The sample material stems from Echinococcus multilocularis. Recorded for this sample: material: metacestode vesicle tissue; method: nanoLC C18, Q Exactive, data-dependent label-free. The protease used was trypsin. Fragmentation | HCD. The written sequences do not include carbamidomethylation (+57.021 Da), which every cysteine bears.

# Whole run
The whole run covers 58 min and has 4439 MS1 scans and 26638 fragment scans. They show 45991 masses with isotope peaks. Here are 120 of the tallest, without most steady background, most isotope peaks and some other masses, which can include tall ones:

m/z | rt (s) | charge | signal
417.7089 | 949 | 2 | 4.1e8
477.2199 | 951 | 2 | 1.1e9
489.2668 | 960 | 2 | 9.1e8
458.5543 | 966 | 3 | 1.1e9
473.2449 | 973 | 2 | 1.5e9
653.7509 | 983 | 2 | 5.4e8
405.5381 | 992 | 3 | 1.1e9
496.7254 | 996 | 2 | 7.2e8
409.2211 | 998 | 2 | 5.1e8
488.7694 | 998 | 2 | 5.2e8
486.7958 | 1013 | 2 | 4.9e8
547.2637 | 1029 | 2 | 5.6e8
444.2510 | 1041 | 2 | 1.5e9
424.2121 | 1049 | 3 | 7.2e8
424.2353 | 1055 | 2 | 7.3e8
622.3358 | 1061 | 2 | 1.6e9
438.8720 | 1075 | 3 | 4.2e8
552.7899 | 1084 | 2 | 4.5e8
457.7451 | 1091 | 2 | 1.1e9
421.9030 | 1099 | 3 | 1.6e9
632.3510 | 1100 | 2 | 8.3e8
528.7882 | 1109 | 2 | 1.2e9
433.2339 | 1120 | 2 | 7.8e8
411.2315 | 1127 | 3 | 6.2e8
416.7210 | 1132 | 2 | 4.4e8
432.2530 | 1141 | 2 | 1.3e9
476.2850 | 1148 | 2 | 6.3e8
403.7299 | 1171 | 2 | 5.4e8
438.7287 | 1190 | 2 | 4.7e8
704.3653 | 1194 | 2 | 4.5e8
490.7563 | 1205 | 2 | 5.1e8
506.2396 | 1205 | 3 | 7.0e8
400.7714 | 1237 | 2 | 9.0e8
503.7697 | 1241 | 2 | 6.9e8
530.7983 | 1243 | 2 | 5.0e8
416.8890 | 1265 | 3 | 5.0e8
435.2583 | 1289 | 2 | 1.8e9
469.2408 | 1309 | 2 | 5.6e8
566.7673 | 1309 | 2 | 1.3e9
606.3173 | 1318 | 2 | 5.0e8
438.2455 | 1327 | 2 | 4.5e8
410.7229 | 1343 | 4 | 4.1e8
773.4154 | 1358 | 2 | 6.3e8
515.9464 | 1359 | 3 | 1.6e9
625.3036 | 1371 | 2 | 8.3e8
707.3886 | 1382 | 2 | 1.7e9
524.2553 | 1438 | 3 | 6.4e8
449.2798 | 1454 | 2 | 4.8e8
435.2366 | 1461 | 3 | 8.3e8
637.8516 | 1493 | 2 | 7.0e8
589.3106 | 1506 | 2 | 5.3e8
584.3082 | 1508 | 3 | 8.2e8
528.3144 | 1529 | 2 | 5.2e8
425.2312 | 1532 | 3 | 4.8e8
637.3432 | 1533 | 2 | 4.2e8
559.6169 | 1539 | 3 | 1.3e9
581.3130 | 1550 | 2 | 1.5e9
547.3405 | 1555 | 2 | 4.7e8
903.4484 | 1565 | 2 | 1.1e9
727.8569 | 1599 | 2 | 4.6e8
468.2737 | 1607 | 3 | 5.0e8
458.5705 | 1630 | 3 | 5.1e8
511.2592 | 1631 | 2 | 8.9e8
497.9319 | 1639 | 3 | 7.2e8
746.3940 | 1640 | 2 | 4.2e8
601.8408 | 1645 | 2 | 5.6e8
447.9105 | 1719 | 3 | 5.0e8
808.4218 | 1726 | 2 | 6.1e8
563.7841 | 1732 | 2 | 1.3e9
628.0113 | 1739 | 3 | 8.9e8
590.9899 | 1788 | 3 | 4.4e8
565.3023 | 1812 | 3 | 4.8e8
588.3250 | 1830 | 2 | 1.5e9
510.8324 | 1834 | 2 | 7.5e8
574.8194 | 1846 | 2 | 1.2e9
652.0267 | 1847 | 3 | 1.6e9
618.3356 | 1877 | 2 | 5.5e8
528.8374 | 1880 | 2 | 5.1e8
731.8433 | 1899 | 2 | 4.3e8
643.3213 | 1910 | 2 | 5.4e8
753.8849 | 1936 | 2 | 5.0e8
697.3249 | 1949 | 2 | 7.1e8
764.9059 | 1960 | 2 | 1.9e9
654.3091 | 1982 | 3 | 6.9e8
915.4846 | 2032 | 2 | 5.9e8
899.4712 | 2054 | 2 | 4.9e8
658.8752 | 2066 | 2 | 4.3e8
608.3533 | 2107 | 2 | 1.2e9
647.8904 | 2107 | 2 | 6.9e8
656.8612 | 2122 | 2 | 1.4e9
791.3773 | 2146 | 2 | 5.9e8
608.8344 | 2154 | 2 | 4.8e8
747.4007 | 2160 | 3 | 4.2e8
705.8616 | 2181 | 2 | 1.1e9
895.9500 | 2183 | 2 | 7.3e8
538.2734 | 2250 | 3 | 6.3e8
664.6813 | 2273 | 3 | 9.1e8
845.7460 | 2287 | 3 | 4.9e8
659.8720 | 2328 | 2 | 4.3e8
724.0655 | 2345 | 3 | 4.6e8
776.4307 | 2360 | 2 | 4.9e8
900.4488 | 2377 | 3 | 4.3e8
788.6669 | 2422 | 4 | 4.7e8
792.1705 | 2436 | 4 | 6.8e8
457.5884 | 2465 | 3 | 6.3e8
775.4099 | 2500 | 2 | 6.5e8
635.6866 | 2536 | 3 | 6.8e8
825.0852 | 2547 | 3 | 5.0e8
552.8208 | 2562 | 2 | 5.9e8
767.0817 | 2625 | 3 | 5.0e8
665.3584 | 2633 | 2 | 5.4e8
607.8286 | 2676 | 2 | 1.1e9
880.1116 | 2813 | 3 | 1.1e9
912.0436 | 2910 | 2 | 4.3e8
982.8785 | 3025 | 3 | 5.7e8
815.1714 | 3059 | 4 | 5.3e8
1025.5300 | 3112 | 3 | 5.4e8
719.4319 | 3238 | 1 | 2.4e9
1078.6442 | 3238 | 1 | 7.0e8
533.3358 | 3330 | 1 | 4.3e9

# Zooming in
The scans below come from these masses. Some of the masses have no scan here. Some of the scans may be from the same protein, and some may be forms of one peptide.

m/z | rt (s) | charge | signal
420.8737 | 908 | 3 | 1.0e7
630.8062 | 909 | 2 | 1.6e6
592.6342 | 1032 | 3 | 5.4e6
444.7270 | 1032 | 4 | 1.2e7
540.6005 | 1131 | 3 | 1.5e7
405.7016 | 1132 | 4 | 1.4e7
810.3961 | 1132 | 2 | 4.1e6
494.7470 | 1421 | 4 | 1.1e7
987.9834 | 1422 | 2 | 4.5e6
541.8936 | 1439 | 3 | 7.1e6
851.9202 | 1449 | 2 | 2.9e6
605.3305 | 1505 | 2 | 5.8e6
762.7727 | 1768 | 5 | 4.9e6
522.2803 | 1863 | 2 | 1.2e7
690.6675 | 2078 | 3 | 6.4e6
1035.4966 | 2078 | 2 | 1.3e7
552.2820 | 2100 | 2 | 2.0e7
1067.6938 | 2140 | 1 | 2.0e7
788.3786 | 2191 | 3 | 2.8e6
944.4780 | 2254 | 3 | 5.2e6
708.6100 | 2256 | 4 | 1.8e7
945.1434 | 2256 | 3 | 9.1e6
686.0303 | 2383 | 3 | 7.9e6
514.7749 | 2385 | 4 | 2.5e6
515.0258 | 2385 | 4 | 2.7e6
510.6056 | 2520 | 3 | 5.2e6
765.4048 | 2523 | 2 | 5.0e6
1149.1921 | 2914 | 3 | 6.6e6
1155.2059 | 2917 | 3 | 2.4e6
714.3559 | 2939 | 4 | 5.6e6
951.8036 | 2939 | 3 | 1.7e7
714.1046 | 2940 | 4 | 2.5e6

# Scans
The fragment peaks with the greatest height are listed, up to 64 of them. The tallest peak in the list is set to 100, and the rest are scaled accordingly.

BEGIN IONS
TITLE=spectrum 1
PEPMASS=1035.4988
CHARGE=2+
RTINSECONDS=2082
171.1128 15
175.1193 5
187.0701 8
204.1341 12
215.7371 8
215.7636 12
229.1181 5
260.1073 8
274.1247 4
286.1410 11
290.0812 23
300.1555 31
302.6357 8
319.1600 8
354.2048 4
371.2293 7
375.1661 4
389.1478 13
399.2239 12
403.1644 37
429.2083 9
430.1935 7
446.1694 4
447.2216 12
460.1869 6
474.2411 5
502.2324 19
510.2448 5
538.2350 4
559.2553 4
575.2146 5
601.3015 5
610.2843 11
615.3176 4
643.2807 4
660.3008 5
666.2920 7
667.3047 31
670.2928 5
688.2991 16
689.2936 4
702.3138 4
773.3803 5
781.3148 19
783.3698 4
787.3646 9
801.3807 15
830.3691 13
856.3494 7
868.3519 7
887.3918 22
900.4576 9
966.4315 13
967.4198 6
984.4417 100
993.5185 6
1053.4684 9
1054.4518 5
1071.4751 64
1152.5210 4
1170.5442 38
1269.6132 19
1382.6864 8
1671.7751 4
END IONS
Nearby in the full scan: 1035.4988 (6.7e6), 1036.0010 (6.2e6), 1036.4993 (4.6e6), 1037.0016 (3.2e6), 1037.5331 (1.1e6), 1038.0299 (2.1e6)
Peak labels: y2 204.1341 | y3 319.1600 | y4 447.2216 | y5 610.2843 | y6 667.3047 | y7 830.3691 | y8 887.3918 | y9 984.4417 | y10 1071.4751 | y11 1170.5442 | y12 1269.6132 | y13 1382.6864 | y15 1671.7751 | b2 171.1128 | b3 300.1555 | b4 399.2239 | b5 559.2553 | b6 688.2991 | b7 801.3807 | b8 900.4576 | y4-H2O 429.2083 | y4-NH3 430.1935 | y9-H2O 966.4315 | y9-NH3 967.4198 | y10-H2O 1053.4684 | y10-NH3 1054.4518 | b6-H2O 670.2928 | b7-H2O 783.3698 | a4 371.2293 | a6 660.3008 | GE internal 187.0701 | EV internal 229.1181 | VC internal 260.1073 | GEV internal 286.1410 | CE internal 290.0812 | PGYG internal 375.1661 | EVC internal 389.1478 | CEL internal 403.1644 | GEVC internal 446.1694 | VCEL internal 502.2324 | PGYGYQ internal 666.2920
Sequence: LGEVCELVVSPGYGYQDGK 0.99
Protein: peptidylprolyl isomerase (EmuJ_001186200, A0A068XYL6)

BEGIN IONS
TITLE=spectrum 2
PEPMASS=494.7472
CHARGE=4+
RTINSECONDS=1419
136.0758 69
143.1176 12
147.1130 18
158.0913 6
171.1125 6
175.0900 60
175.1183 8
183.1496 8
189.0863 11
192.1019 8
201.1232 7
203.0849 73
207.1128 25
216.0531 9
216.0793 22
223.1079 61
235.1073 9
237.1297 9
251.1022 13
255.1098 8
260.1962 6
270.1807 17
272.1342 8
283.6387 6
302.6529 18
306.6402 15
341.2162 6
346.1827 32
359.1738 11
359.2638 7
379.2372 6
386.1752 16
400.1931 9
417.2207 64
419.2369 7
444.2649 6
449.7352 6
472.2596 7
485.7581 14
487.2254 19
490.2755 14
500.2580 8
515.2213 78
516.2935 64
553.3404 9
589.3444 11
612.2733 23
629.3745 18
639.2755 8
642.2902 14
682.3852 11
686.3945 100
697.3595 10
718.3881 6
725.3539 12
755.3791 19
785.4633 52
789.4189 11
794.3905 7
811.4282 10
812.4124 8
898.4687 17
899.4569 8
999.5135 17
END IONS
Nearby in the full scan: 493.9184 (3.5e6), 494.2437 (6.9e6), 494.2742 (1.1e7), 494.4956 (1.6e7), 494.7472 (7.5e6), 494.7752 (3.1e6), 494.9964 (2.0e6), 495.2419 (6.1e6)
Peak labels: y1 147.1130 | y2 260.1962 | y3 359.2638 | y5 553.3404 | y6 682.3852 | y7 811.4282 | y8 898.4687 | y8++ 449.7352 | y9 999.5135 | y9++ 500.2580 | b2 272.1342 | b3 386.1752 | b4 515.2213 | b5 612.2733 | b5++ 306.6402 | b6 725.3539 | b2-NH3 255.1098 | a4 487.2254 | a6 697.3595 | RNE internal 400.1931 | Y immonium 136.0758
Sequence: DRNEPLSYTSEEGHVIK as its M+2 isotope 0.99
Protein: peptidylprolyl isomerase (EmuJ_001186200, A0A068XYL6)

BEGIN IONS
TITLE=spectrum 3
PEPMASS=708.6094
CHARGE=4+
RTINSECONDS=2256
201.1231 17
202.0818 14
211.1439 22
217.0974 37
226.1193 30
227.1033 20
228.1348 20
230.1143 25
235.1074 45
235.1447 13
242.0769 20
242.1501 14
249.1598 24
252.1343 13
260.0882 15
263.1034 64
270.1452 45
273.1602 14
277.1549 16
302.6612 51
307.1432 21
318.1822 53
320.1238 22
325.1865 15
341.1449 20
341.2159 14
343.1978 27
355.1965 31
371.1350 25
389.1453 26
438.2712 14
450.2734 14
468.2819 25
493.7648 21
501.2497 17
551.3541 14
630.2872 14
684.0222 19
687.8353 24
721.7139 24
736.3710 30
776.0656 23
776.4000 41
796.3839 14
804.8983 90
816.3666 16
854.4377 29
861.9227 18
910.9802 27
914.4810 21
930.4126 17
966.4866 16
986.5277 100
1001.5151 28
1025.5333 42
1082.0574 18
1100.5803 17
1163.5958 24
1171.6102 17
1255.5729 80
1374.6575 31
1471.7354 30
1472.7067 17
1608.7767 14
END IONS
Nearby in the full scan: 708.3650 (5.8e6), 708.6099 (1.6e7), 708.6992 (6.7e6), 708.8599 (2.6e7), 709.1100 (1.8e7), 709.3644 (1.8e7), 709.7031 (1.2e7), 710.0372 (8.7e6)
Peak labels: y2 307.1432 | y8 914.4810 | y9 1001.5151 | y10 1100.5803 | y11 1171.6102 | y14 1471.7354 | y14++ 736.3710 | y15 1608.7767 | y15++ 804.8983 | y16++ 854.4377 | y17++ 910.9802 | y19++ 1025.5333 | y19+++ 684.0222 | y20++ 1082.0574 | y20+++ 721.7139 | y21++ 1163.5958 | y21+++ 776.0656 | b2 263.1034 | b3 320.1238 | y15-NH3++ 796.3839 | y18-NH3++ 966.4866 | b4-H2O 389.1453 | a2 235.1074 | DGS-H2O internal 242.0769 | DGS internal 260.0882 | LTQ-H2O internal 325.1865 | QLV internal 341.2159 | LTQ internal 343.1978 | AVSP internal 355.1965 | y21+++ M+1 776.4000
Sequence: FDGSVYLTQLVHGNEAVSPRPGSLCK 0.99
Protein: peptidylprolyl isomerase (EmuJ_001186200, A0A068XYL6)

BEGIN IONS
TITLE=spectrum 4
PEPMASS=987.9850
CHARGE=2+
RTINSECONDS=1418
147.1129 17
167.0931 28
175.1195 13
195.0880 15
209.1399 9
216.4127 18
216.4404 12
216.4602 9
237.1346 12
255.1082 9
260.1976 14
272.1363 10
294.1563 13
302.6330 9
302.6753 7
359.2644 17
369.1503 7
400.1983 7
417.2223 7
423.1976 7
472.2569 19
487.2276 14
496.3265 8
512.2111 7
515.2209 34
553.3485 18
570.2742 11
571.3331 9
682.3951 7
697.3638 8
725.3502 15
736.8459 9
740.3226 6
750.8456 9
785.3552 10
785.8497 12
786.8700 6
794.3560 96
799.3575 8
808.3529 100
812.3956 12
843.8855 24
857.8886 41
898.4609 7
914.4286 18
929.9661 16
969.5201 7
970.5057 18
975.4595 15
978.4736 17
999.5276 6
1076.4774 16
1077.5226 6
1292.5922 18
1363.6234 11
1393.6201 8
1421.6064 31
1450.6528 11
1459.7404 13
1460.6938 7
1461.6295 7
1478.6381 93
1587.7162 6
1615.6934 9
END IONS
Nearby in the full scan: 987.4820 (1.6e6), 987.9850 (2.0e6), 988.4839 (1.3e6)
Peak labels: y1 147.1129 | y2 260.1976 | y3 359.2644 | y4 496.3265 | y5 553.3485 | y6 682.3951 | y8 898.4609 | y9 999.5276 | y13 1459.7404 | y16++ 929.9661 | b2 272.1363 | b4 515.2209 | b6 725.3502 | b7 812.3956 | b8 975.4595 | b11 1292.5922 | b12 1421.6064 | b13 1478.6381 | b14 1615.6934 | b14++ 808.3529 | b15++ 857.8886 | b16++ 914.4286 | b2-NH3 255.1082 | b3-NH3 369.1503 | b13-NH3 1461.6295 | b14-H2O++ 799.3575 | a4 487.2276 | a6 697.3638 | a12 1393.6201 | a13 1450.6528 | parent-H2O++ 978.4736 | GH-CO internal 167.0931 | GH internal 195.0880 | HV-CO internal 209.1399 | HV internal 237.1346 | GHV internal 294.1563 | EGHV internal 423.1976
Sequence: DRNEPLSYTSEEGHVIK as its M+1 isotope 0.99
Protein: peptidylprolyl isomerase (EmuJ_001186200, A0A068XYL6)

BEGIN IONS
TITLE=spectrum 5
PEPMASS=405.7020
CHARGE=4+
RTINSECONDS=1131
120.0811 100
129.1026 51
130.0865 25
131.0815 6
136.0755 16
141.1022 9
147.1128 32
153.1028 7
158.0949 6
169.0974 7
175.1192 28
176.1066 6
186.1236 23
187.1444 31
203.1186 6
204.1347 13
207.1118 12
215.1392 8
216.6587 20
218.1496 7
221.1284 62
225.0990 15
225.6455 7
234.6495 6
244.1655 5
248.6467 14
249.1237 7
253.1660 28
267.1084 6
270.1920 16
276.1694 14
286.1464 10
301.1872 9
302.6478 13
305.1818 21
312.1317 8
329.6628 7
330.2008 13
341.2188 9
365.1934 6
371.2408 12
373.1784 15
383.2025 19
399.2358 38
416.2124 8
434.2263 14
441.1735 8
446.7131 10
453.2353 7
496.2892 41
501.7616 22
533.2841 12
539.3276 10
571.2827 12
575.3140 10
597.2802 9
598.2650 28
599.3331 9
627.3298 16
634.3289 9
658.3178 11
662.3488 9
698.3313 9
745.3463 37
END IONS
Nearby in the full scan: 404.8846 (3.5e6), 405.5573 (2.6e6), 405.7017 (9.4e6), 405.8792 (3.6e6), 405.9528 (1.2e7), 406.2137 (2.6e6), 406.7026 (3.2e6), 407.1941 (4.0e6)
Peak labels: y1 147.1128 | y2 218.1496 | y3 305.1818 | y4 434.2263 | y5 571.2827 | y5++ 286.1464 | y6 658.3178 | y6++ 329.6628 | y7 745.3463 | y7++ 373.1784 | y7+++ 249.1237 | y8++ 446.7131 | b2 270.1920 | b3 399.2358 | b4 496.2892 | b4++ 248.6467 | b5 627.3298 | y1-H2O 129.1026 | y1-NH3 130.0865 | y4-H2O 416.2124 | b2-NH3 253.1660 | a3 371.2408 | a5 599.3331 | SH internal 225.0990 | HE internal 267.1084 | SSH internal 312.1317 | REP-H2O internal 365.1934 | REP internal 383.2025 | SSHE internal 441.1735 | F immonium 120.0811
Sequence: IREPMTFSSHESAK 0.99
Protein: peptidylprolyl isomerase (EmuJ_001186200, A0A068XYL6)

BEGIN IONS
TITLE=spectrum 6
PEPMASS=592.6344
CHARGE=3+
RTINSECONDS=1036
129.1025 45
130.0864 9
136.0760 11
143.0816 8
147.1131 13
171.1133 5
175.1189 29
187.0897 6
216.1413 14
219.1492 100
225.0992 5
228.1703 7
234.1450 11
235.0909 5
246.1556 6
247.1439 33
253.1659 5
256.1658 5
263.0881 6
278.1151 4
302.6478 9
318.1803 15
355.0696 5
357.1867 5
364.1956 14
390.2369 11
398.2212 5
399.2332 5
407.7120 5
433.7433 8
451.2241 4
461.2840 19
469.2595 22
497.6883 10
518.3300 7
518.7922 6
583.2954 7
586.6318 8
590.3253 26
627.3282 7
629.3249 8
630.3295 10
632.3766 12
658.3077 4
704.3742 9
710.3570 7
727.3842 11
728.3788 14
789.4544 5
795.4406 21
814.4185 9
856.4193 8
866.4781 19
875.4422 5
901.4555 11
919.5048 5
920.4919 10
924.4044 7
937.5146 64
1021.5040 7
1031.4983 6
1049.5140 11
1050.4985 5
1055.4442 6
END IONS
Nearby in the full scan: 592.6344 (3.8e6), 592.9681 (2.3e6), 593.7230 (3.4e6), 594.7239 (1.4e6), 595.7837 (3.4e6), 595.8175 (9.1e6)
Relative to scan 5, the neutral mass is about 156.10 Da heavier. Recurring here: scan 5's b3 and b5. Moved by the same mass, divided by the ion's charge: that scan's y3 to 461.2840 (y4 here), y4 to 590.3253 (y5 here), y5 to 727.3842 (y6 here), y5++ to 364.1956 (y6++ here), y6 to 814.4185 (y7 here).
Peak labels: y1 175.1189 | y4 461.2840 | y5 590.3253 | y6 727.3842 | y6++ 364.1956 | y7 814.4185 | y7++ 407.7120 | y8 901.4555 | y8++ 451.2241 | b3 399.2332 | b5 627.3282 | b6 728.3788 | b7 875.4422 | b9 1049.5140 | b11++ 658.3077 | b2-NH3 253.1659 | b6-H2O 710.3570 | b9-H2O 1031.4983 | parent-H2O+++ 586.6318
Sequence: IREPMTFSSHESAKR 0.99
Protein: peptidylprolyl isomerase (EmuJ_001186200, A0A068XYL6)

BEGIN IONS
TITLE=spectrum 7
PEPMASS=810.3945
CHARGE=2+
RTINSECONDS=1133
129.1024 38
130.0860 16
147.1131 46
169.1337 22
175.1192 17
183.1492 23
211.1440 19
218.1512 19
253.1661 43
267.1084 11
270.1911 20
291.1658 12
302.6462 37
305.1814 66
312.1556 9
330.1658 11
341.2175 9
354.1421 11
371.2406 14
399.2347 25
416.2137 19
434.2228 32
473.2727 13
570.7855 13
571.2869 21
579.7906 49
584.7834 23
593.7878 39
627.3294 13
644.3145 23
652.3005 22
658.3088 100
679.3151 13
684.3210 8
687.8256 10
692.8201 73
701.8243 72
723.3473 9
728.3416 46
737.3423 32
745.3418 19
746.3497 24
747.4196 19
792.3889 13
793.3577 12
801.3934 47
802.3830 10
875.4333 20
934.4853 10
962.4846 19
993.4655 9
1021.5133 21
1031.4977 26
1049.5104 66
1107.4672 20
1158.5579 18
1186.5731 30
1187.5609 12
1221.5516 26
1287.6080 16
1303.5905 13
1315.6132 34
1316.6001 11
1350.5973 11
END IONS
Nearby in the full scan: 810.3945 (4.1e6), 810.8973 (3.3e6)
Same neutral mass as scan 5, at another charge and at about the same time. Recurring here: that scan's b5, y1, y2, y3, y4, y5, y6 and y7.
Peak labels: y1 147.1131 | y2 218.1512 | y3 305.1814 | y4 434.2228 | y5 571.2869 | y6 658.3088 | y7 745.3418 | y9 993.4655 | y11 1221.5516 | y12 1350.5973 | b2 270.1911 | b3 399.2347 | b5 627.3294 | b7 875.4333 | b8 962.4846 | b9 1049.5104 | b10 1186.5731 | b10++ 593.7878 | b11 1315.6132 | b12++ 701.8243 | b13++ 737.3423 | y1-H2O 129.1024 | y1-NH3 130.0860 | y4-H2O 416.2137 | y10-NH3 1107.4672 | b2-NH3 253.1661 | b9-H2O 1031.4977 | b10-H2O++ 584.7834 | b12-H2O++ 692.8201 | b13-H2O++ 728.3416 | a3 371.2406 | a8 934.4853 | a9 1021.5133 | a11 1287.6080 | parent-H2O++ 801.3934 | HE internal 267.1084 | SHE internal 354.1421
Sequence: IREPMTFSSHESAK 0.99
Protein: peptidylprolyl isomerase (EmuJ_001186200, A0A068XYL6)

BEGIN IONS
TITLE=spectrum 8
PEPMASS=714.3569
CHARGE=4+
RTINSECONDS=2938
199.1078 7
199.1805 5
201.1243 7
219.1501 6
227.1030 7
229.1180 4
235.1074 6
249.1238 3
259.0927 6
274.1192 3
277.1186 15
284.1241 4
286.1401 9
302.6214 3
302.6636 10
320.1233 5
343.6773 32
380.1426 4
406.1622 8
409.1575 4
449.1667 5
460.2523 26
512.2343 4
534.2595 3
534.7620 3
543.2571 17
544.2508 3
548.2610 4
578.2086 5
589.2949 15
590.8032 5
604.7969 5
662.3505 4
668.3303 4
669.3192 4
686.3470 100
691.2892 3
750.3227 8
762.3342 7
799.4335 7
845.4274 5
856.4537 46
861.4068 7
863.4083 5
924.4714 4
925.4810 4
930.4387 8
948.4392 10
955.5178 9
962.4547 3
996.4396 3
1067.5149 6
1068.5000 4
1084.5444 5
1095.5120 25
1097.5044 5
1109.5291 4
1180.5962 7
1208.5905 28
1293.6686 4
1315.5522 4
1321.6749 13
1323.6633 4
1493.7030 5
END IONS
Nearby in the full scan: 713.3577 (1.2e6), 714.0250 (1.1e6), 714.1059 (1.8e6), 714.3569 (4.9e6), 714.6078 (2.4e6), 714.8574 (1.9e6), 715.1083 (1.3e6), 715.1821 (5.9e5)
Peak labels: y4 460.2523 | y5 589.2949 | y6 686.3470 | y6++ 343.6773 | y7 799.4335 | y8 856.4537 | y9 955.5178 | y10 1084.5444 | b6 762.3342 | b7 861.4068 | b8 948.4392 | b9 1095.5120 | b9++ 548.2610 | b10 1208.5905 | b10++ 604.7969 | b11 1321.6749 | b13 1493.7030 | y5-H2O++ 286.1401 | y6-H2O 668.3303 | y6-NH3 669.3192 | b8-H2O 930.4387 | a2 219.1501 | a9 1067.5149 | a10 1180.5962 | PE-CO internal 199.1078 | EV-CO internal 201.1243 | PE internal 227.1030 | EV internal 229.1180 | SF internal 235.1074 | FE-CO internal 249.1238 | EE internal 259.0927 | FE internal 277.1186 | PEG internal 284.1241 | GDF internal 320.1233 | FEE internal 406.1622 | GDFE internal 449.1667 | PEGLD internal 512.2343
Sequence: VFEDRDVSFLIGDFEEVGLPEGLDR as its M+1 isotope 0.99
Protein: peptidylprolyl isomerase (EmuJ_001186200, A0A068XYL6)

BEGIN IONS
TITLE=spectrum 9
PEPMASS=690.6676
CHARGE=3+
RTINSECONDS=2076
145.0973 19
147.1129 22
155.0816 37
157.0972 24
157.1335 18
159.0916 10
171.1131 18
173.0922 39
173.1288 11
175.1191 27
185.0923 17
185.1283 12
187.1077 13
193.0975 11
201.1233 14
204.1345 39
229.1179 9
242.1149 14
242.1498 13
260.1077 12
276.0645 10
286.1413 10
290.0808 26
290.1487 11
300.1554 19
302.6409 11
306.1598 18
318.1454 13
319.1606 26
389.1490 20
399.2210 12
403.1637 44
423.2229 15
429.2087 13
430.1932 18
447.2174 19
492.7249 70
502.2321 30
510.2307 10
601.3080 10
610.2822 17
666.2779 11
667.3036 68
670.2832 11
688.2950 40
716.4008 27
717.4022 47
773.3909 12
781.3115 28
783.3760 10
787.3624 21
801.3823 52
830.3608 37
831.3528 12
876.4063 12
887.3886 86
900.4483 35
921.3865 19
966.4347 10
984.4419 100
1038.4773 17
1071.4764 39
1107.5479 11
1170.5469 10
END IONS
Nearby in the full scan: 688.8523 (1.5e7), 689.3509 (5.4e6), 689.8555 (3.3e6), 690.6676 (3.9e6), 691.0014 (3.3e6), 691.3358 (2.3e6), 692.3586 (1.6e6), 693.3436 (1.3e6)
Same neutral mass as scan 1, in a different charge state and at about the same time. Shared peaks include that scan's y4, y5, y6, y7, y8, y9, y10 and y11.
Peak labels: y1 147.1129 | y2 204.1345 | y3 319.1606 | y4 447.2174 | y5 610.2822 | y6 667.3036 | y7 830.3608 | y8 887.3886 | y9 984.4419 | y9++ 492.7249 | y10 1071.4764 | y11 1170.5469 | b2 171.1131 | b3 300.1554 | b4 399.2210 | b6 688.2950 | b7 801.3823 | b8 900.4483 | y2-NH3 187.1077 | y4-H2O 429.2087 | y4-NH3 430.1932 | y9-H2O 966.4347 | b6-H2O 670.2832 | b7-H2O 783.3760 | a7 773.3909 | PG internal 155.0816 | SP-CO internal 157.0972 | SP internal 185.0923 | EV-CO internal 201.1233 | EV internal 229.1179 | SPG internal 242.1149 | VC internal 260.1077 | GEV internal 286.1413 | CE internal 290.0808 | PGY internal 318.1454 | EVC internal 389.1490 | CEL internal 403.1637 | VCEL internal 502.2321
Sequence: LGEVCELVVSPGYGYQDGK 0.99
Protein: peptidylprolyl isomerase (EmuJ_001186200, A0A068XYL6)

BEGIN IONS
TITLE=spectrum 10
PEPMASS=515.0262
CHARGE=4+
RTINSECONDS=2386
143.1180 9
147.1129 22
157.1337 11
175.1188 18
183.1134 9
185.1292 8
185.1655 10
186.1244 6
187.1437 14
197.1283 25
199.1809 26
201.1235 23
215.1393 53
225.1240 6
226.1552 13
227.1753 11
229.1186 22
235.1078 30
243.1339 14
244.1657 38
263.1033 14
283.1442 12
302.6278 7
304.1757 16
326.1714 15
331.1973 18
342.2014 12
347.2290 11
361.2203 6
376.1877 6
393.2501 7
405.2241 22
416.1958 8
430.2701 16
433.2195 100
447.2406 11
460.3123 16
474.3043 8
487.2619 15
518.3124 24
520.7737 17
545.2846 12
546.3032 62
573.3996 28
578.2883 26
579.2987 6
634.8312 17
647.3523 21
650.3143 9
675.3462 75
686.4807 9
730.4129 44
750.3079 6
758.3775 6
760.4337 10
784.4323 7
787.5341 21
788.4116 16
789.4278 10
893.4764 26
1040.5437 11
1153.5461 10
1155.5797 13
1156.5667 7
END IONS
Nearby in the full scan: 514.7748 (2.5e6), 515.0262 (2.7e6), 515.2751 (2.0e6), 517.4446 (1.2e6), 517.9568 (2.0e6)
Peak labels: y1 147.1129 | y2 244.1657 | y3 331.1973 | y4 430.2701 | y7 730.4129 | y8 893.4764 | y8++ 447.2406 | y9 1040.5437 | y9++ 520.7737 | y10 1155.5797 | y10++ 578.2883 | y11++ 634.8312 | b2 304.1757 | b3 433.2195 | b4 546.3032 | b5 675.3462 | y2-H2O 226.1552 | b3-NH3 416.1958 | a3 405.2241 | a4 518.3124 | a5 647.3523 | GK internal 186.1244 | LL-CO internal 199.1809 | LD-CO internal 201.1235 | EI-CO internal 215.1393 | EI-H2O internal 225.1240 | LL internal 227.1753 | LD internal 229.1186 | DF-CO internal 235.1078 | EI internal 243.1339 | DF internal 263.1033 | LLD internal 342.2014 | LDF internal 376.1877
Sequence: RFEIELLDFYGKDVSPK as its M+1 isotope 0.99
Protein: peptidylprolyl isomerase (EmuJ_001186200, A0A068XYL6)

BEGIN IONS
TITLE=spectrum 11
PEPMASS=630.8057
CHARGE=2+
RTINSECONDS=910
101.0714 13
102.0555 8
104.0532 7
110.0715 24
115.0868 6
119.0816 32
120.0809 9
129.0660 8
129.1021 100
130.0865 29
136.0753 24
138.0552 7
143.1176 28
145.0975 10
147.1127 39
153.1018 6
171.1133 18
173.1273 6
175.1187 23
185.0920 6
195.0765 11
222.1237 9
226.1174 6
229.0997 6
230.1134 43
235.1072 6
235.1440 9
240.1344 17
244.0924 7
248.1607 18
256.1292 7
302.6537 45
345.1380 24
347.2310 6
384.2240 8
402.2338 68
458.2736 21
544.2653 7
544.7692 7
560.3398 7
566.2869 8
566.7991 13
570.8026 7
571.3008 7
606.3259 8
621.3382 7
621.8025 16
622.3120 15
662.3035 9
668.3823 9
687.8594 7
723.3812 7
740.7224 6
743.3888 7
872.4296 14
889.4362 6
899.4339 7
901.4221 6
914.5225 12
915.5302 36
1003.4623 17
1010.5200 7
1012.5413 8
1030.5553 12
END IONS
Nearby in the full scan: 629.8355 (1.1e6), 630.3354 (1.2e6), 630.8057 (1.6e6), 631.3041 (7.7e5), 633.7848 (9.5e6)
Peak labels: y1 147.1127 | y3 347.2310 | y5 606.3259 | y6 743.3888 | y7 872.4296 | y8 1003.4623 | y9++ 566.2869 | y1-H2O 129.1021 | y1-NH3 130.0865 | b2-H2O 240.1344 | a1 102.0555 | parent-H2O++ 621.8025 | Q immonium 101.0714 | M immonium 104.0532 | H immonium 110.0715
Sequence: EKMEHMQSLK 0.99
Protein: peptidylprolyl isomerase (EmuJ_001186200, A0A068XYL6)

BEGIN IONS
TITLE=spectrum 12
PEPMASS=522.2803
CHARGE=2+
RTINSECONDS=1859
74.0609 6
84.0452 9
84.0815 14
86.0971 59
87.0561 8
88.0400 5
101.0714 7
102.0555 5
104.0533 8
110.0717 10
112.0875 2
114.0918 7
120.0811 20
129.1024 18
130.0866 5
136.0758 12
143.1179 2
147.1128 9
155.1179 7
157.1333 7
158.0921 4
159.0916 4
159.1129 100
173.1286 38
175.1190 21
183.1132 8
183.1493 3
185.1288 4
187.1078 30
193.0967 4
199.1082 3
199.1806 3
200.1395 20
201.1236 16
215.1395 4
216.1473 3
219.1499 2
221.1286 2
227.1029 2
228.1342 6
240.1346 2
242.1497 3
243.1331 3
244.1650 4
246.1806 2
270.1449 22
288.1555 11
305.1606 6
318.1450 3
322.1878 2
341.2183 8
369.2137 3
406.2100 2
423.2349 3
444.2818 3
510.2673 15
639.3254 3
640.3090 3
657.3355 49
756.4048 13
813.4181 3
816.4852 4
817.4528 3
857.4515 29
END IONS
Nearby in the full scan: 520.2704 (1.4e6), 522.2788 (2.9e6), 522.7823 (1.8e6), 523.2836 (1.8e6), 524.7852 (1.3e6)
Peak labels: y1 175.1190 | y2 322.1878 | y3 423.2349 | y4 510.2673 | y5 657.3355 | y6 756.4048 | y7 857.4515 | b2 187.1078 | b3 288.1555 | y1-NH3 158.0921 | y2-NH3 305.1606 | y3-NH3 406.2100 | y5-H2O 639.3254 | y5-NH3 640.3090 | b3-H2O 270.1449 | b4-H2O 369.2137 | a2 159.1129 | VT-CO internal 173.1286 | VT-H2O internal 183.1132 | VT internal 201.1236 | T immonium 74.0609 | R-NH3 immonium 112.0875 | F immonium 120.0811
Sequence: SVTVFSTFR 0.99
Protein: peptidylprolyl isomerase (EmuJ_001186200, A0A068XYL6)

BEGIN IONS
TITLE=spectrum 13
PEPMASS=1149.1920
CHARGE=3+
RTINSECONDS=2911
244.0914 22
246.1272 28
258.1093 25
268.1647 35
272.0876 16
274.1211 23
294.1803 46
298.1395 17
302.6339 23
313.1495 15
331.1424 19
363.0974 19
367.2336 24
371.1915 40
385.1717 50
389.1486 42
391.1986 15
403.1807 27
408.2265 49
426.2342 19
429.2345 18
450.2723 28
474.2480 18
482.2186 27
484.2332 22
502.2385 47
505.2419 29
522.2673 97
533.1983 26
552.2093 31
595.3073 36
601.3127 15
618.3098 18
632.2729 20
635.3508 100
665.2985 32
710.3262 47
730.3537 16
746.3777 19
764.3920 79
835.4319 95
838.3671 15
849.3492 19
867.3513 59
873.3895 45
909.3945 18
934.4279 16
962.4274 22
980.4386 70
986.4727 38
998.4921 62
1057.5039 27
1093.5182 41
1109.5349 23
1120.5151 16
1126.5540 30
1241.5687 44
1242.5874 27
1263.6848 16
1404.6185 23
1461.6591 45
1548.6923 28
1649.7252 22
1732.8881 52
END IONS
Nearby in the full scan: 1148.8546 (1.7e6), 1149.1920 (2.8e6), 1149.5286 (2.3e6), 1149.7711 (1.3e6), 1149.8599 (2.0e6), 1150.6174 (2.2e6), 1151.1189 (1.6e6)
Peak labels: y2 294.1803 | y3 408.2265 | y4 522.2673 | y5 635.3508 | y6 764.3920 | y7 835.4319 | y8 998.4921 | y9 1126.5540 | y10 1241.5687 | y11 1404.6185 | y12 1461.6591 | y13 1548.6923 | y14 1649.7252 | b4 371.1915 | b5 502.2385 | b6 665.2985 | b8 867.3513 | b9 980.4386 | b10 1093.5182 | y3-NH3 391.1986 | y4-NH3 505.2419 | y6-H2O 746.3777 | y9-NH3 1109.5349 | y18-H2O++ 986.4727 | b8-H2O 849.3492 | b9-H2O 962.4274 | DQ internal 244.0914 | CL-CO internal 246.1272 | AAD internal 258.1093 | CL internal 274.1211 | CLG internal 331.1424 | SDC internal 363.0974 | DCL internal 389.1486 | SDLL internal 429.2345
Sequence: IAADMYSDLLSDCLGVATSGYDQYAELNNFK as its M+1 isotope 0.99
Protein: peptidylprolyl isomerase (EmuJ_001186200, A0A068XYL6)

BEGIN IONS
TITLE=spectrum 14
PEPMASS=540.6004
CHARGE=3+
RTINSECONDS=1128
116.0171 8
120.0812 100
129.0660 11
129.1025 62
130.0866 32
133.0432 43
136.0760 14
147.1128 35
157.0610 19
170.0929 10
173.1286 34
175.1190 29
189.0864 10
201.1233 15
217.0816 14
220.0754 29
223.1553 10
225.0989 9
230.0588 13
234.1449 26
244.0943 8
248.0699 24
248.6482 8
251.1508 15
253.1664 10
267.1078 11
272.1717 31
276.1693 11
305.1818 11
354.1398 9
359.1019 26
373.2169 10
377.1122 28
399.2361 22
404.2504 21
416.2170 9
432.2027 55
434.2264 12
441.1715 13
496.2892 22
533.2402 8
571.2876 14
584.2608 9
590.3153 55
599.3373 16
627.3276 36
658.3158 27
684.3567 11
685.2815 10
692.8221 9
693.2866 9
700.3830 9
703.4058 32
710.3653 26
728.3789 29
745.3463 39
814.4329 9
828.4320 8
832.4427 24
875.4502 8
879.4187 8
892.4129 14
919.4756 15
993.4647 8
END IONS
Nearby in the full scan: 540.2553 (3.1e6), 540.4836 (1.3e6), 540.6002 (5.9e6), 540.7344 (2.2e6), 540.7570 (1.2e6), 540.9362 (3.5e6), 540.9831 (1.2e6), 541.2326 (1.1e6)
The same neutral mass as scan 5, at another charge and at about the same time. The peaks in common include scan 5's b4++, b5, y1, y3, y4, y5, y6 and y7.
Peak labels: y1 147.1128 | y3 305.1818 | y4 434.2264 | y5 571.2876 | y6 658.3158 | y7 745.3463 | y8 892.4129 | y9 993.4647 | b3 399.2361 | b4 496.2892 | b4++ 248.6482 | b5 627.3276 | b6 728.3789 | b7 875.4502 | y1-H2O 129.1025 | y1-NH3 130.0866 | y2-NH3 201.1233 | y4-H2O 416.2170 | b2-NH3 253.1664 | b6-H2O 710.3653 | b12-H2O++ 692.8221 | a5 599.3373 | a6 700.3830 | SHE internal 354.1398 | SSHE internal 441.1715 | F immonium 120.0812
Sequence: IREPMTFSSHESAK 0.99
Protein: peptidylprolyl isomerase (EmuJ_001186200, A0A068XYL6)
Looks chimeric with: CSEIGEGLSK/2 at m/z 540.26, with y2 234.1449 | b2 248.0699 | b3 377.1122 | y4 404.2504 | y6 590.3153 | y8 832.4427 | y9 919.4756

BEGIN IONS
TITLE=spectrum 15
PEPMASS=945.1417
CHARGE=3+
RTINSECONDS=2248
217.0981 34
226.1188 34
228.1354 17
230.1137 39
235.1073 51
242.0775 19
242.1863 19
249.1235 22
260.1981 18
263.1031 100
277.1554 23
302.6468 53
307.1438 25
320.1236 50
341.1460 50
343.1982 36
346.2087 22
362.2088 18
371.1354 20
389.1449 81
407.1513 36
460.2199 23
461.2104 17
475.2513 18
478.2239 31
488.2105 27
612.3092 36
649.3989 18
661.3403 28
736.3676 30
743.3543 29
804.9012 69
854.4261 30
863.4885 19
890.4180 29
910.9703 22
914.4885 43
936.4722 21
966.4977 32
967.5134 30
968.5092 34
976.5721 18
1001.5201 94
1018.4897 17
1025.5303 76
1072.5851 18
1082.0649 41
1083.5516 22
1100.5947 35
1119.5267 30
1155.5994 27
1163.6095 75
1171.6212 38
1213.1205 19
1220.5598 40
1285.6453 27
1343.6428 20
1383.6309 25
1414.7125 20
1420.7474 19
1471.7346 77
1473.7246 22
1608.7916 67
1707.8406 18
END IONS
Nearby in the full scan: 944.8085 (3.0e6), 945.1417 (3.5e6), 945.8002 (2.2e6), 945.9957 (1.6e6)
Peak labels: y2 307.1438 | y6 661.3403 | y8 914.4885 | y9 1001.5201 | y10 1100.5947 | y11 1171.6212 | y13 1414.7125 | y14 1471.7346 | y14++ 736.3676 | y15 1608.7916 | y15++ 804.9012 | y16 1707.8406 | y16++ 854.4261 | y17++ 910.9703 | y19++ 1025.5303 | y20++ 1082.0649 | y21++ 1163.6095 | y22++ 1213.1205 | b2 263.1031 | b3 320.1236 | b4 407.1513 | y10-NH3 1083.5516 | y18-NH3++ 966.4977 | b4-H2O 389.1449 | b5-H2O 488.2105 | b12-NH3 1343.6428 | a2 235.1073 | TQ internal 230.1137 | YL internal 277.1554 | LTQ internal 343.1982
Sequence: FDGSVYLTQLVHGNEAVSPRPGSLCK as its M+2 isotope 0.99
Protein: peptidylprolyl isomerase (EmuJ_001186200, A0A068XYL6)

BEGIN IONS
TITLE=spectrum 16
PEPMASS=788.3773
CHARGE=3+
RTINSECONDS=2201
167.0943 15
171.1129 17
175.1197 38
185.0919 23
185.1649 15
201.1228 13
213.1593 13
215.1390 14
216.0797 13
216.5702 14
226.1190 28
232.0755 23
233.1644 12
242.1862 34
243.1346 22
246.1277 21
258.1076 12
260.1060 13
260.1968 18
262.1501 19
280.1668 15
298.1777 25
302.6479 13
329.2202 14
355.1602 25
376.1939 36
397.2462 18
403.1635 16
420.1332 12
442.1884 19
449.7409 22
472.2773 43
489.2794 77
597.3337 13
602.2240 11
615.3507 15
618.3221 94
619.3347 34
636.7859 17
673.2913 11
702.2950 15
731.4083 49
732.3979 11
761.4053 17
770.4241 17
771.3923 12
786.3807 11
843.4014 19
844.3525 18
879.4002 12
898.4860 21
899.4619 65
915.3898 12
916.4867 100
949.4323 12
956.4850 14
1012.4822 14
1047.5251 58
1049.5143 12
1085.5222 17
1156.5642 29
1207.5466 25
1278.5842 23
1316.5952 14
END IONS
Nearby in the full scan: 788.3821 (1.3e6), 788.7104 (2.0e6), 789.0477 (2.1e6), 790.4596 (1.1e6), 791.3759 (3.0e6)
Peak labels: y1 175.1197 | y2 262.1501 | y3 376.1939 | y4 489.2794 | y5 618.3221 | y6 731.4083 | y8 916.4867 | y9 1047.5251 | y10 1207.5466 | y11 1278.5842 | b2 242.1862 | b3 329.2202 | b7 843.4014 | b8 956.4850 | b9 1085.5222 | b10 1156.5642 | b11 1316.5952 | y7-H2O 770.4241 | y7-NH3 771.3923 | y8-H2O 898.4860 | y8-NH3 899.4619 | y8-H2O++ 449.7409 | GL internal 171.1129 | SP internal 185.0919 | LE-CO internal 215.1390 | PQ internal 226.1190 | AC internal 232.0755 | LE internal 243.1346 | QE internal 258.1076 | MQ internal 260.1060 | PQE internal 355.1602 | ECL internal 403.1635
Sequence: LKSPQECLEACMQGLELNSR 0.99
Protein: peptidylprolyl isomerase (EmuJ_001186200, A0A068XYL6)

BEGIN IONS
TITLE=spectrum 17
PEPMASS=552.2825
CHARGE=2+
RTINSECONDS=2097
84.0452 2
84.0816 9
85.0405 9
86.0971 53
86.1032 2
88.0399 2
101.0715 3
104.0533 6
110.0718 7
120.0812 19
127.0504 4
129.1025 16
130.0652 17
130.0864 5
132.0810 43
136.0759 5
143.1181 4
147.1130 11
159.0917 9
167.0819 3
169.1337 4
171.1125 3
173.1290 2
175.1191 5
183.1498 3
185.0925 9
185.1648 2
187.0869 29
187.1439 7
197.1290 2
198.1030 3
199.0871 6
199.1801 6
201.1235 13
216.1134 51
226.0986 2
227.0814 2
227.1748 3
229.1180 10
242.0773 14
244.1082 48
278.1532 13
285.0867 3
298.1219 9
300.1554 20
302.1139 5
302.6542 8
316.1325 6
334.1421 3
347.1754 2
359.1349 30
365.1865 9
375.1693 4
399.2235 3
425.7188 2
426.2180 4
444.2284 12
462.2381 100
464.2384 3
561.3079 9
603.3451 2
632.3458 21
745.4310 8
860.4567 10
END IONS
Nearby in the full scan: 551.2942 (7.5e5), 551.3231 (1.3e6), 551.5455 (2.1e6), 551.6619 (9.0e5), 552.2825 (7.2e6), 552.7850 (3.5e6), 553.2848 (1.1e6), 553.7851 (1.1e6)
Peak labels: y1 147.1130 | y2 278.1532 | y3 365.1865 | y4 462.2381 | y5 561.3079 | y6 632.3458 | y7 745.4310 | y8 860.4567 | b2 244.1082 | b3 359.1349 | y1-H2O 129.1025 | y1-NH3 130.0864 | y3-H2O 347.1754 | y4-H2O 444.2284 | b2-H2O 226.0986 | a2 216.1134 | AV-CO internal 143.1181 | PS-H2O internal 167.0819 | VP-CO internal 169.1337 | AV internal 171.1125 | PS internal 185.0925 | VP internal 197.1290 | DI-CO internal 201.1235 | DI internal 229.1180 | PSM-H2O internal 298.1219 | DIA internal 300.1554 | WD internal 302.1139 | PSM internal 316.1325 | DIAV internal 399.2235 | K-NH3 immonium 84.0816 | L/I immonium 86.0971 | D immonium 88.0399 | M immonium 104.0533 | W immonium 159.0917
Sequence: GWDIAVPSMK 0.99
Protein: peptidylprolyl isomerase (EmuJ_001186200, A0A068XYL6)

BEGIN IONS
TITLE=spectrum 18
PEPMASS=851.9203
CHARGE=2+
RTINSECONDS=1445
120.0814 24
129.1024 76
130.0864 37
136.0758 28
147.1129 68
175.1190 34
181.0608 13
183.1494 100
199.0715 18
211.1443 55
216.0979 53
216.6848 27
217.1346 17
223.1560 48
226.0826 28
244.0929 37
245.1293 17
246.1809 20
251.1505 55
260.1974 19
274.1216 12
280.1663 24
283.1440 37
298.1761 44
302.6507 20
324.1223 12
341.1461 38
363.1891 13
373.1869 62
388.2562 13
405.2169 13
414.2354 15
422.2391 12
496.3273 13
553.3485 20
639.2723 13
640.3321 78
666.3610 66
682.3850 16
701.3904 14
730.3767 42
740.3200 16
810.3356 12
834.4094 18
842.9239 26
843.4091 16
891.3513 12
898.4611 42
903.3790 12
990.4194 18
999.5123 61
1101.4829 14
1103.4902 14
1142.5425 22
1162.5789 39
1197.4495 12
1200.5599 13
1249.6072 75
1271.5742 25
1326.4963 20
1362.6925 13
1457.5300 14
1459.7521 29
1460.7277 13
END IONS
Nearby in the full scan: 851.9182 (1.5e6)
Peak labels: y1 147.1129 | y2 260.1974 | y4 496.3273 | y5 553.3485 | y6 682.3850 | y8 898.4611 | y9 999.5123 | y10 1162.5789 | y11 1249.6072 | y12 1362.6925 | y13 1459.7521 | y13++ 730.3767 | b2 244.0929 | b3 341.1461 | y1-H2O 129.1024 | y1-NH3 130.0864 | b2-H2O 226.0826 | b3-NH3 324.1223 | a2 216.0979 | parent-NH3++ 843.4091 | PLS-H2O internal 280.1663 | PLS internal 298.1761 | Y immonium 136.0758
Sequence: NEPLSYTSEEGHVIK 0.99
Protein: peptidylprolyl isomerase (EmuJ_001186200, A0A068XYL6)

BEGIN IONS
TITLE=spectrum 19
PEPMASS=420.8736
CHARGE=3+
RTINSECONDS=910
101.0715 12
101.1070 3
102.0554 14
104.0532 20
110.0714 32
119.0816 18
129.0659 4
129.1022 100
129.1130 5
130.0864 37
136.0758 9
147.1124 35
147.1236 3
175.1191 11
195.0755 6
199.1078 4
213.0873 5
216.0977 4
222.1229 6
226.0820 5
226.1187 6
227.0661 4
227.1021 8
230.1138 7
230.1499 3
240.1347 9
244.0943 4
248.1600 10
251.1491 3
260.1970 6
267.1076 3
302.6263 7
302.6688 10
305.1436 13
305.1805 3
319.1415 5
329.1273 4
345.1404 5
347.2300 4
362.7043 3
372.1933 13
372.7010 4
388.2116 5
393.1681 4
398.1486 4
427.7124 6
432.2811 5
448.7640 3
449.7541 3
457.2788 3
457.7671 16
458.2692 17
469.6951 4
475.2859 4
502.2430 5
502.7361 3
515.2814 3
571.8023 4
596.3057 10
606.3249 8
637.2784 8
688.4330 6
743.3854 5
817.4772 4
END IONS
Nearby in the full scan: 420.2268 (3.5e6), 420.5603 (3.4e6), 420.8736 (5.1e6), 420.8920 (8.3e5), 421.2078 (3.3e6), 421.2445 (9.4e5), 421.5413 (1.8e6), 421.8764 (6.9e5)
Same neutral mass as scan 11, in a different charge state and at about the same time. Recurring here: scan 11's y1, y3, y5 and y6.
Peak labels: y1 147.1124 | y2 260.1970 | y3 347.2300 | y4 475.2859 | y5 606.3249 | y6 743.3854 | y6++ 372.1933 | y8++ 502.2430 | y1-H2O 129.1022 | y1-NH3 130.0864 | y4-H2O 457.2788 | y7-H2O++ 427.7124 | b2-H2O 240.1347 | b5-H2O 637.2784 | b5-H2O++ 319.1415 | a1 102.0554 | a2 230.1499 | MEH internal 398.1486 | Q immonium 101.0715 | K immonium 101.1070 | M immonium 104.0532 | H immonium 110.0714
Sequence: EKMEHMQSLK 0.99
Protein: peptidylprolyl isomerase (EmuJ_001186200, A0A068XYL6)
Looks chimeric with: TQDPEKQALTK/3 at m/z 420.23, with b2 230.1138 | y2 248.1600 | b3 345.1404 | y4 432.2811 | y6 688.4330 | y7 817.4772

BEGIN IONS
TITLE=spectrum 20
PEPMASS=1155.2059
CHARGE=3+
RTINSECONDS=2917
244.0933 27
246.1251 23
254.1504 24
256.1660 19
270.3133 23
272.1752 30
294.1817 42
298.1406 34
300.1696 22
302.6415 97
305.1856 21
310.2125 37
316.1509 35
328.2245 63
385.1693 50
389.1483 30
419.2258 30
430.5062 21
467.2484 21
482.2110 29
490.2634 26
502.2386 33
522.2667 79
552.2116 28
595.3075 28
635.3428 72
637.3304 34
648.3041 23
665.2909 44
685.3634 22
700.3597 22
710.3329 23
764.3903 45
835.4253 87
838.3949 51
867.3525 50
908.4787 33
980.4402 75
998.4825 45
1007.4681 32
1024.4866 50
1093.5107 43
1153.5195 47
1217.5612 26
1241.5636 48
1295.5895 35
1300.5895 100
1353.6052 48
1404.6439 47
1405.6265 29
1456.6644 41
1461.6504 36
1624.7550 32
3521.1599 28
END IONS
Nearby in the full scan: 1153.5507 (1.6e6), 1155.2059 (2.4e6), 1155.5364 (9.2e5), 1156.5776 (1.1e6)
Peak labels: y2 294.1817 | y4 522.2667 | y5 635.3428 | y6 764.3903 | y7 835.4253 | y8 998.4825 | y10 1241.5636 | y11 1404.6439 | y12 1461.6504 | b3 256.1660 | SDL-H2O internal 298.1406 | SDL internal 316.1509 | DCL internal 389.1483
Sequence: IAADM(ox)YSDLLSDCLGVATSGYDQYAELNNFK as its M+3 isotope 0.90
Protein: peptidylprolyl isomerase (EmuJ_001186200, A0A068XYL6)

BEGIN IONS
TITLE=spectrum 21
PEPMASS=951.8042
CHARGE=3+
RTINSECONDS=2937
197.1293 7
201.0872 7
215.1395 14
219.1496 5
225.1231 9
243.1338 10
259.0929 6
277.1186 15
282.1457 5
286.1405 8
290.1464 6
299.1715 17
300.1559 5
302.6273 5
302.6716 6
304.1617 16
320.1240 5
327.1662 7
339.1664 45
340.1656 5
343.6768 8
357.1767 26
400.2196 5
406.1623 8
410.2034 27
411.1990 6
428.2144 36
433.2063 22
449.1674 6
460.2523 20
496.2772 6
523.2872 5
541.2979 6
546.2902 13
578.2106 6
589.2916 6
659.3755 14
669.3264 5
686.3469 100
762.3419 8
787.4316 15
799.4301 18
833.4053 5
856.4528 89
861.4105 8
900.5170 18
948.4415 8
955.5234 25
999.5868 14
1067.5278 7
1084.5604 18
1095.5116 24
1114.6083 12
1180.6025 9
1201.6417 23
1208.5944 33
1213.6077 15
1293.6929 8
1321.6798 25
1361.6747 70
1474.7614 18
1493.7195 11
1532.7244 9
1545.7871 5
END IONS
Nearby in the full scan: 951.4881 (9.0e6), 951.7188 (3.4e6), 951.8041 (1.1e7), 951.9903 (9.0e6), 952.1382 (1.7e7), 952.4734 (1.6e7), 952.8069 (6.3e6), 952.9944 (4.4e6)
Peak labels: y2 290.1464 | y4 460.2523 | y5 589.2916 | y6 686.3469 | y6++ 343.6768 | y7 799.4301 | y7++ 400.2196 | y8 856.4528 | y9 955.5234 | y10 1084.5604 | y11 1213.6077 | y14 1532.7244 | b6 762.3419 | b7 861.4105 | b8 948.4415 | b9 1095.5116 | b10 1208.5944 | b11 1321.6798 | b13 1493.7195 | y6-NH3 669.3264 | y10-NH3 1067.5278 | b12-NH3 1361.6747 | a2 219.1496 | a10 1180.6025 | a11 1293.6929 | EE internal 259.0929 | FE internal 277.1186 | EGL-H2O internal 282.1457 | IGD internal 286.1405 | EGL internal 300.1559 | GDF internal 320.1240 | FEE internal 406.1623 | GDFE internal 449.1674
Sequence: VFEDRDVSFLIGDFEEVGLPEGLDR 0.99
Protein: peptidylprolyl isomerase (EmuJ_001186200, A0A068XYL6)
Looks chimeric with: ELNAICSDVLQLIEER/2 at m/z 951.49, with b2 243.1338 | y2 304.1617 | b3 357.1767 | b4 428.2144 | y3 433.2063 | b5 541.2979 | y4 546.2902 | y5 659.3755 | y6 787.4316 | y7 900.5170 | y8 999.5868 | y9 1114.6083 | y10 1201.6417 | y12 1474.7614 | y13 1545.7871

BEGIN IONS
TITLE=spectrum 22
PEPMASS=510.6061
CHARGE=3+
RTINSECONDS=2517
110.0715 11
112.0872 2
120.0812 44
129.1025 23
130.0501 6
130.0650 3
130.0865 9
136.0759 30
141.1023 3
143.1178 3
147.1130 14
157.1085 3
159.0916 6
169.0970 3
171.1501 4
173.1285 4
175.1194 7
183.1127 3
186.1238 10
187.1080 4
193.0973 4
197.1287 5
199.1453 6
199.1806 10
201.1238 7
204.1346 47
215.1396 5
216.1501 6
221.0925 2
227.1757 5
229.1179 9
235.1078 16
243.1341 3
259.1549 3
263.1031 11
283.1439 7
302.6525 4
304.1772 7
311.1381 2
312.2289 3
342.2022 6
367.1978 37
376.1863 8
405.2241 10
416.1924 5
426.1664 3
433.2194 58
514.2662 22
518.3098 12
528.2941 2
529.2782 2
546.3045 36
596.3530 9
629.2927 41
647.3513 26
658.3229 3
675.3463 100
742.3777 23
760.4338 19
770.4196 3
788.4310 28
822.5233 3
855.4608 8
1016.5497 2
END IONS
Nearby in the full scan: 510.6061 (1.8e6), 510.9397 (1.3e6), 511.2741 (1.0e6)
Peak labels: y1 147.1130 | y2 204.1346 | y3 367.1978 | y4 514.2662 | y5 629.2927 | y6 742.3777 | y7 855.4608 | b2 304.1772 | b3 433.2194 | b4 546.3045 | b5 675.3463 | b6 788.4310 | b8 1016.5497 | y1-H2O 129.1025 | y1-NH3 130.0865 | y2-H2O 186.1238 | y2-NH3 187.1080 | b3-NH3 416.1924 | b4-H2O 528.2941 | b4-NH3 529.2782 | b5-NH3 658.3229 | b6-H2O 770.4196 | a3 405.2241 | a4 518.3098 | a5 647.3513 | a6 760.4338 | YG-CO internal 193.0973 | LL-CO internal 199.1806 | LD-CO internal 201.1238 | EI-CO internal 215.1396 | YG internal 221.0925 | LL internal 227.1757 | LD internal 229.1179 | DF-CO internal 235.1078 | EI internal 243.1341 | DF internal 263.1031 | FY-CO internal 283.1439 | FY internal 311.1381 | LLD internal 342.2022 | LDF internal 376.1863 | DFY internal 426.1664 | R-NH3 immonium 112.0872 | F immonium 120.0812 | Y immonium 136.0759
Sequence: RFEIELLDFYGK 0.99
Protein: peptidylprolyl isomerase (EmuJ_001186200, A0A068XYL6)

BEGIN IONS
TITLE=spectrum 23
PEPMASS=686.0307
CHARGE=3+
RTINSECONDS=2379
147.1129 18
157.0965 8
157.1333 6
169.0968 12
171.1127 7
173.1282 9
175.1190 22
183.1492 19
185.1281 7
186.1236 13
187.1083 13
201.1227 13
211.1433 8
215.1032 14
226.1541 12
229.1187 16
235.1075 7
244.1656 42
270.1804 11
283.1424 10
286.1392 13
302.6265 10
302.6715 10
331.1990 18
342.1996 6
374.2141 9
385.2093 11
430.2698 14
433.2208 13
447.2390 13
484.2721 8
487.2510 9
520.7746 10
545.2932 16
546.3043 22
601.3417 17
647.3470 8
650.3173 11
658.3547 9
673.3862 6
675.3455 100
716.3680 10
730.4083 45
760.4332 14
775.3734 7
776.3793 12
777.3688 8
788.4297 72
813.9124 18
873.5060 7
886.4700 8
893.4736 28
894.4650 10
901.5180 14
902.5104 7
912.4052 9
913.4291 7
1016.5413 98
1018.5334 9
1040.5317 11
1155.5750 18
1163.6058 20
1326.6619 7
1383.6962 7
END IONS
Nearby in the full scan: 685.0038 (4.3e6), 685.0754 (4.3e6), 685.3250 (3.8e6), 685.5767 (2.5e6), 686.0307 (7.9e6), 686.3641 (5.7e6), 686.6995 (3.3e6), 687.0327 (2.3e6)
Relative to scan 22, this peptide measures about 526.27 Da heavier. Shared peaks include scan 22's b3, b4, b5, b6, b8 and y1. Shifted by that mass: that scan's y2 to 730.4083 (y7 here), y3 to 893.4736 (y8 here), y4 to 1040.5317 (y9 here), y5 to 1155.5750 (y10 here).
Peak labels: y1 147.1129 | y2 244.1656 | y3 331.1990 | y4 430.2698 | y5 545.2932 | y6 673.3862 | y7 730.4083 | y8 893.4736 | y8++ 447.2390 | y9 1040.5317 | y9++ 520.7746 | y10 1155.5750 | b3 433.2208 | b4 546.3043 | b5 675.3455 | b6 788.4297 | b7 901.5180 | b8 1016.5413 | b9 1163.6058 | b10 1326.6619 | b11 1383.6962 | b13++ 813.9124 | y2-H2O 226.1541 | y3-H2O++ 157.0965 | a5 647.3470 | a6 760.4332 | VS-H2O internal 169.0968 | GK internal 186.1236 | VS internal 187.1083 | LD-CO internal 201.1227 | DV internal 215.1032 | LD internal 229.1187 | LLD internal 342.1996
Sequence: RFEIELLDFYGKDVSPK 0.99
Protein: peptidylprolyl isomerase (EmuJ_001186200, A0A068XYL6)

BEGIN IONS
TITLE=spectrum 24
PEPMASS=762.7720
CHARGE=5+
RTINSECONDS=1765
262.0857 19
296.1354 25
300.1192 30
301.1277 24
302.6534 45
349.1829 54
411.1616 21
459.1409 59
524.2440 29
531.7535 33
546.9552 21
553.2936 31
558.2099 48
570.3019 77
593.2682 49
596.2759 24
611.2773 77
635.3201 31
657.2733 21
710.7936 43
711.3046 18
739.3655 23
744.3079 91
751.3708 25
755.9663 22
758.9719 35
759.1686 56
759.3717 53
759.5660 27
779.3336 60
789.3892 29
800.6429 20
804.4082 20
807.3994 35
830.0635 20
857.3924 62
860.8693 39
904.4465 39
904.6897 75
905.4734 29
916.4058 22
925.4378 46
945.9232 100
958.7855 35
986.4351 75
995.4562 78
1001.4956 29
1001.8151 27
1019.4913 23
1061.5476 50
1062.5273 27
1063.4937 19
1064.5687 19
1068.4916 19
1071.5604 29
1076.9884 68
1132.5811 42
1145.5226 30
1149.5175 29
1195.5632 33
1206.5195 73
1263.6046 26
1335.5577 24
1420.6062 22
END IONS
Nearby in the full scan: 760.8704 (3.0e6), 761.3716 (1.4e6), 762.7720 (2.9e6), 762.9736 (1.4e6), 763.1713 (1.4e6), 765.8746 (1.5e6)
Peak labels: y3 349.1829 | y6 739.3655 | y8 925.4378 | y9++ 531.7535 | y10++ 596.2759 | y13 1420.6062 | y14++ 779.3336 | y15++ 860.8693 | y17++ 945.9232 | y18++ 995.4562 | y19++ 1076.9884 | y20++ 1145.5226 | y22+++ 830.0635 | y26+++ 958.7855 | y27+++ 1001.4956 | b3 296.1354 | b4 411.1616 | b5 524.2440 | b6 611.2773 | b8 807.3994 | b6-H2O 593.2682 | b8-H2O 789.3892 | parent-H2O^5 758.9719 | parent-NH3^5 759.1686 | HY internal 301.1277 | parent-NH3^5 M+1 759.3717 | parent-NH3^5 M+2 759.5660
Sequence: GHTDISPVKGETVVVHYVGIYHGGDEHGEKFDSSR as its M+1 isotope 0.99
Protein: peptidylprolyl isomerase (EmuJ_001186200, A0A068XYL6)

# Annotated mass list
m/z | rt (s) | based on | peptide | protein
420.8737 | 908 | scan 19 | EKMEHMQSLK | peptidylprolyl isomerase (A0A068XYL6)
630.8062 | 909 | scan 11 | EKMEHMQSLK | peptidylprolyl isomerase (A0A068XYL6)
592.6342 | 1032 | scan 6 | IREPMTFSSHESAKR | peptidylprolyl isomerase (A0A068XYL6)
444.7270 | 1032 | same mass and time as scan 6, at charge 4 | IREPMTFSSHESAKR | peptidylprolyl isomerase (A0A068XYL6)
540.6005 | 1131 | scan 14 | IREPMTFSSHESAK | peptidylprolyl isomerase (A0A068XYL6)
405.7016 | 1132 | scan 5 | IREPMTFSSHESAK | peptidylprolyl isomerase (A0A068XYL6)
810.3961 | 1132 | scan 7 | IREPMTFSSHESAK | peptidylprolyl isomerase (A0A068XYL6)
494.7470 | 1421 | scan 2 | DRNEPLSYTSEEGHVIK as its M+2 isotope | peptidylprolyl isomerase (A0A068XYL6)
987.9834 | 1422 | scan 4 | DRNEPLSYTSEEGHVIK as its M+1 isotope | peptidylprolyl isomerase (A0A068XYL6)
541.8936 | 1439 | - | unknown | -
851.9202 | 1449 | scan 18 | NEPLSYTSEEGHVIK | peptidylprolyl isomerase (A0A068XYL6)
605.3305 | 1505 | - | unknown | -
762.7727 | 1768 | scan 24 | GHTDISPVKGETVVVHYVGIYHGGDEHGEKFDSSR as its M+1 isotope | peptidylprolyl isomerase (A0A068XYL6)
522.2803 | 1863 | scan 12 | SVTVFSTFR | peptidylprolyl isomerase (A0A068XYL6)
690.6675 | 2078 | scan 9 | LGEVCELVVSPGYGYQDGK | peptidylprolyl isomerase (A0A068XYL6)
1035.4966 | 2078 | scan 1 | LGEVCELVVSPGYGYQDGK | peptidylprolyl isomerase (A0A068XYL6)
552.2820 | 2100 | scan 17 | GWDIAVPSMK | peptidylprolyl isomerase (A0A068XYL6)
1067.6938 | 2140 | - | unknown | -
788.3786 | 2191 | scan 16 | LKSPQECLEACMQGLELNSR | peptidylprolyl isomerase (A0A068XYL6)
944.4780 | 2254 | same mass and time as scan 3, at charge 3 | FDGSVYLTQLVHGNEAVSPRPGSLCK | peptidylprolyl isomerase (A0A068XYL6)
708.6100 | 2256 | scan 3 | FDGSVYLTQLVHGNEAVSPRPGSLCK | peptidylprolyl isomerase (A0A068XYL6)
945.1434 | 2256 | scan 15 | FDGSVYLTQLVHGNEAVSPRPGSLCK as its M+2 isotope | peptidylprolyl isomerase (A0A068XYL6)
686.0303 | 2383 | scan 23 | RFEIELLDFYGKDVSPK | peptidylprolyl isomerase (A0A068XYL6)
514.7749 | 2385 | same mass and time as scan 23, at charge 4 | RFEIELLDFYGKDVSPK | peptidylprolyl isomerase (A0A068XYL6)
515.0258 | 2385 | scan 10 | RFEIELLDFYGKDVSPK as its M+1 isotope | peptidylprolyl isomerase (A0A068XYL6)
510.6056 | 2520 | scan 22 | RFEIELLDFYGK | peptidylprolyl isomerase (A0A068XYL6)
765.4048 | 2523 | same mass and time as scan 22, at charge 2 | RFEIELLDFYGK | peptidylprolyl isomerase (A0A068XYL6)
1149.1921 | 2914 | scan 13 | IAADMYSDLLSDCLGVATSGYDQYAELNNFK as its M+1 isotope | peptidylprolyl isomerase (A0A068XYL6)
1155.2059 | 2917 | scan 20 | IAADM(ox)YSDLLSDCLGVATSGYDQYAELNNFK as its M+3 isotope | peptidylprolyl isomerase (A0A068XYL6)
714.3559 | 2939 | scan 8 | VFEDRDVSFLIGDFEEVGLPEGLDR as its M+1 isotope | peptidylprolyl isomerase (A0A068XYL6)
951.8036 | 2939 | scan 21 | VFEDRDVSFLIGDFEEVGLPEGLDR | peptidylprolyl isomerase (A0A068XYL6)
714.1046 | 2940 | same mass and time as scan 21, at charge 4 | VFEDRDVSFLIGDFEEVGLPEGLDR | peptidylprolyl isomerase (A0A068XYL6)

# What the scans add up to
- Scans 1, 2, 3, 4, 5, 6, 7, 8, 9, 10, 11, 12, 13, 14, 15, 16, 17, 18, 19, 20, 21, 22, 23 and 24: 15 peptides of peptidylprolyl isomerase (EmuJ_001186200, A0A068XYL6). These scans cover residues 29-109, 112-154, 165-189, 204-218, 240-258, 272-302 and 316-335 of its 434 residues.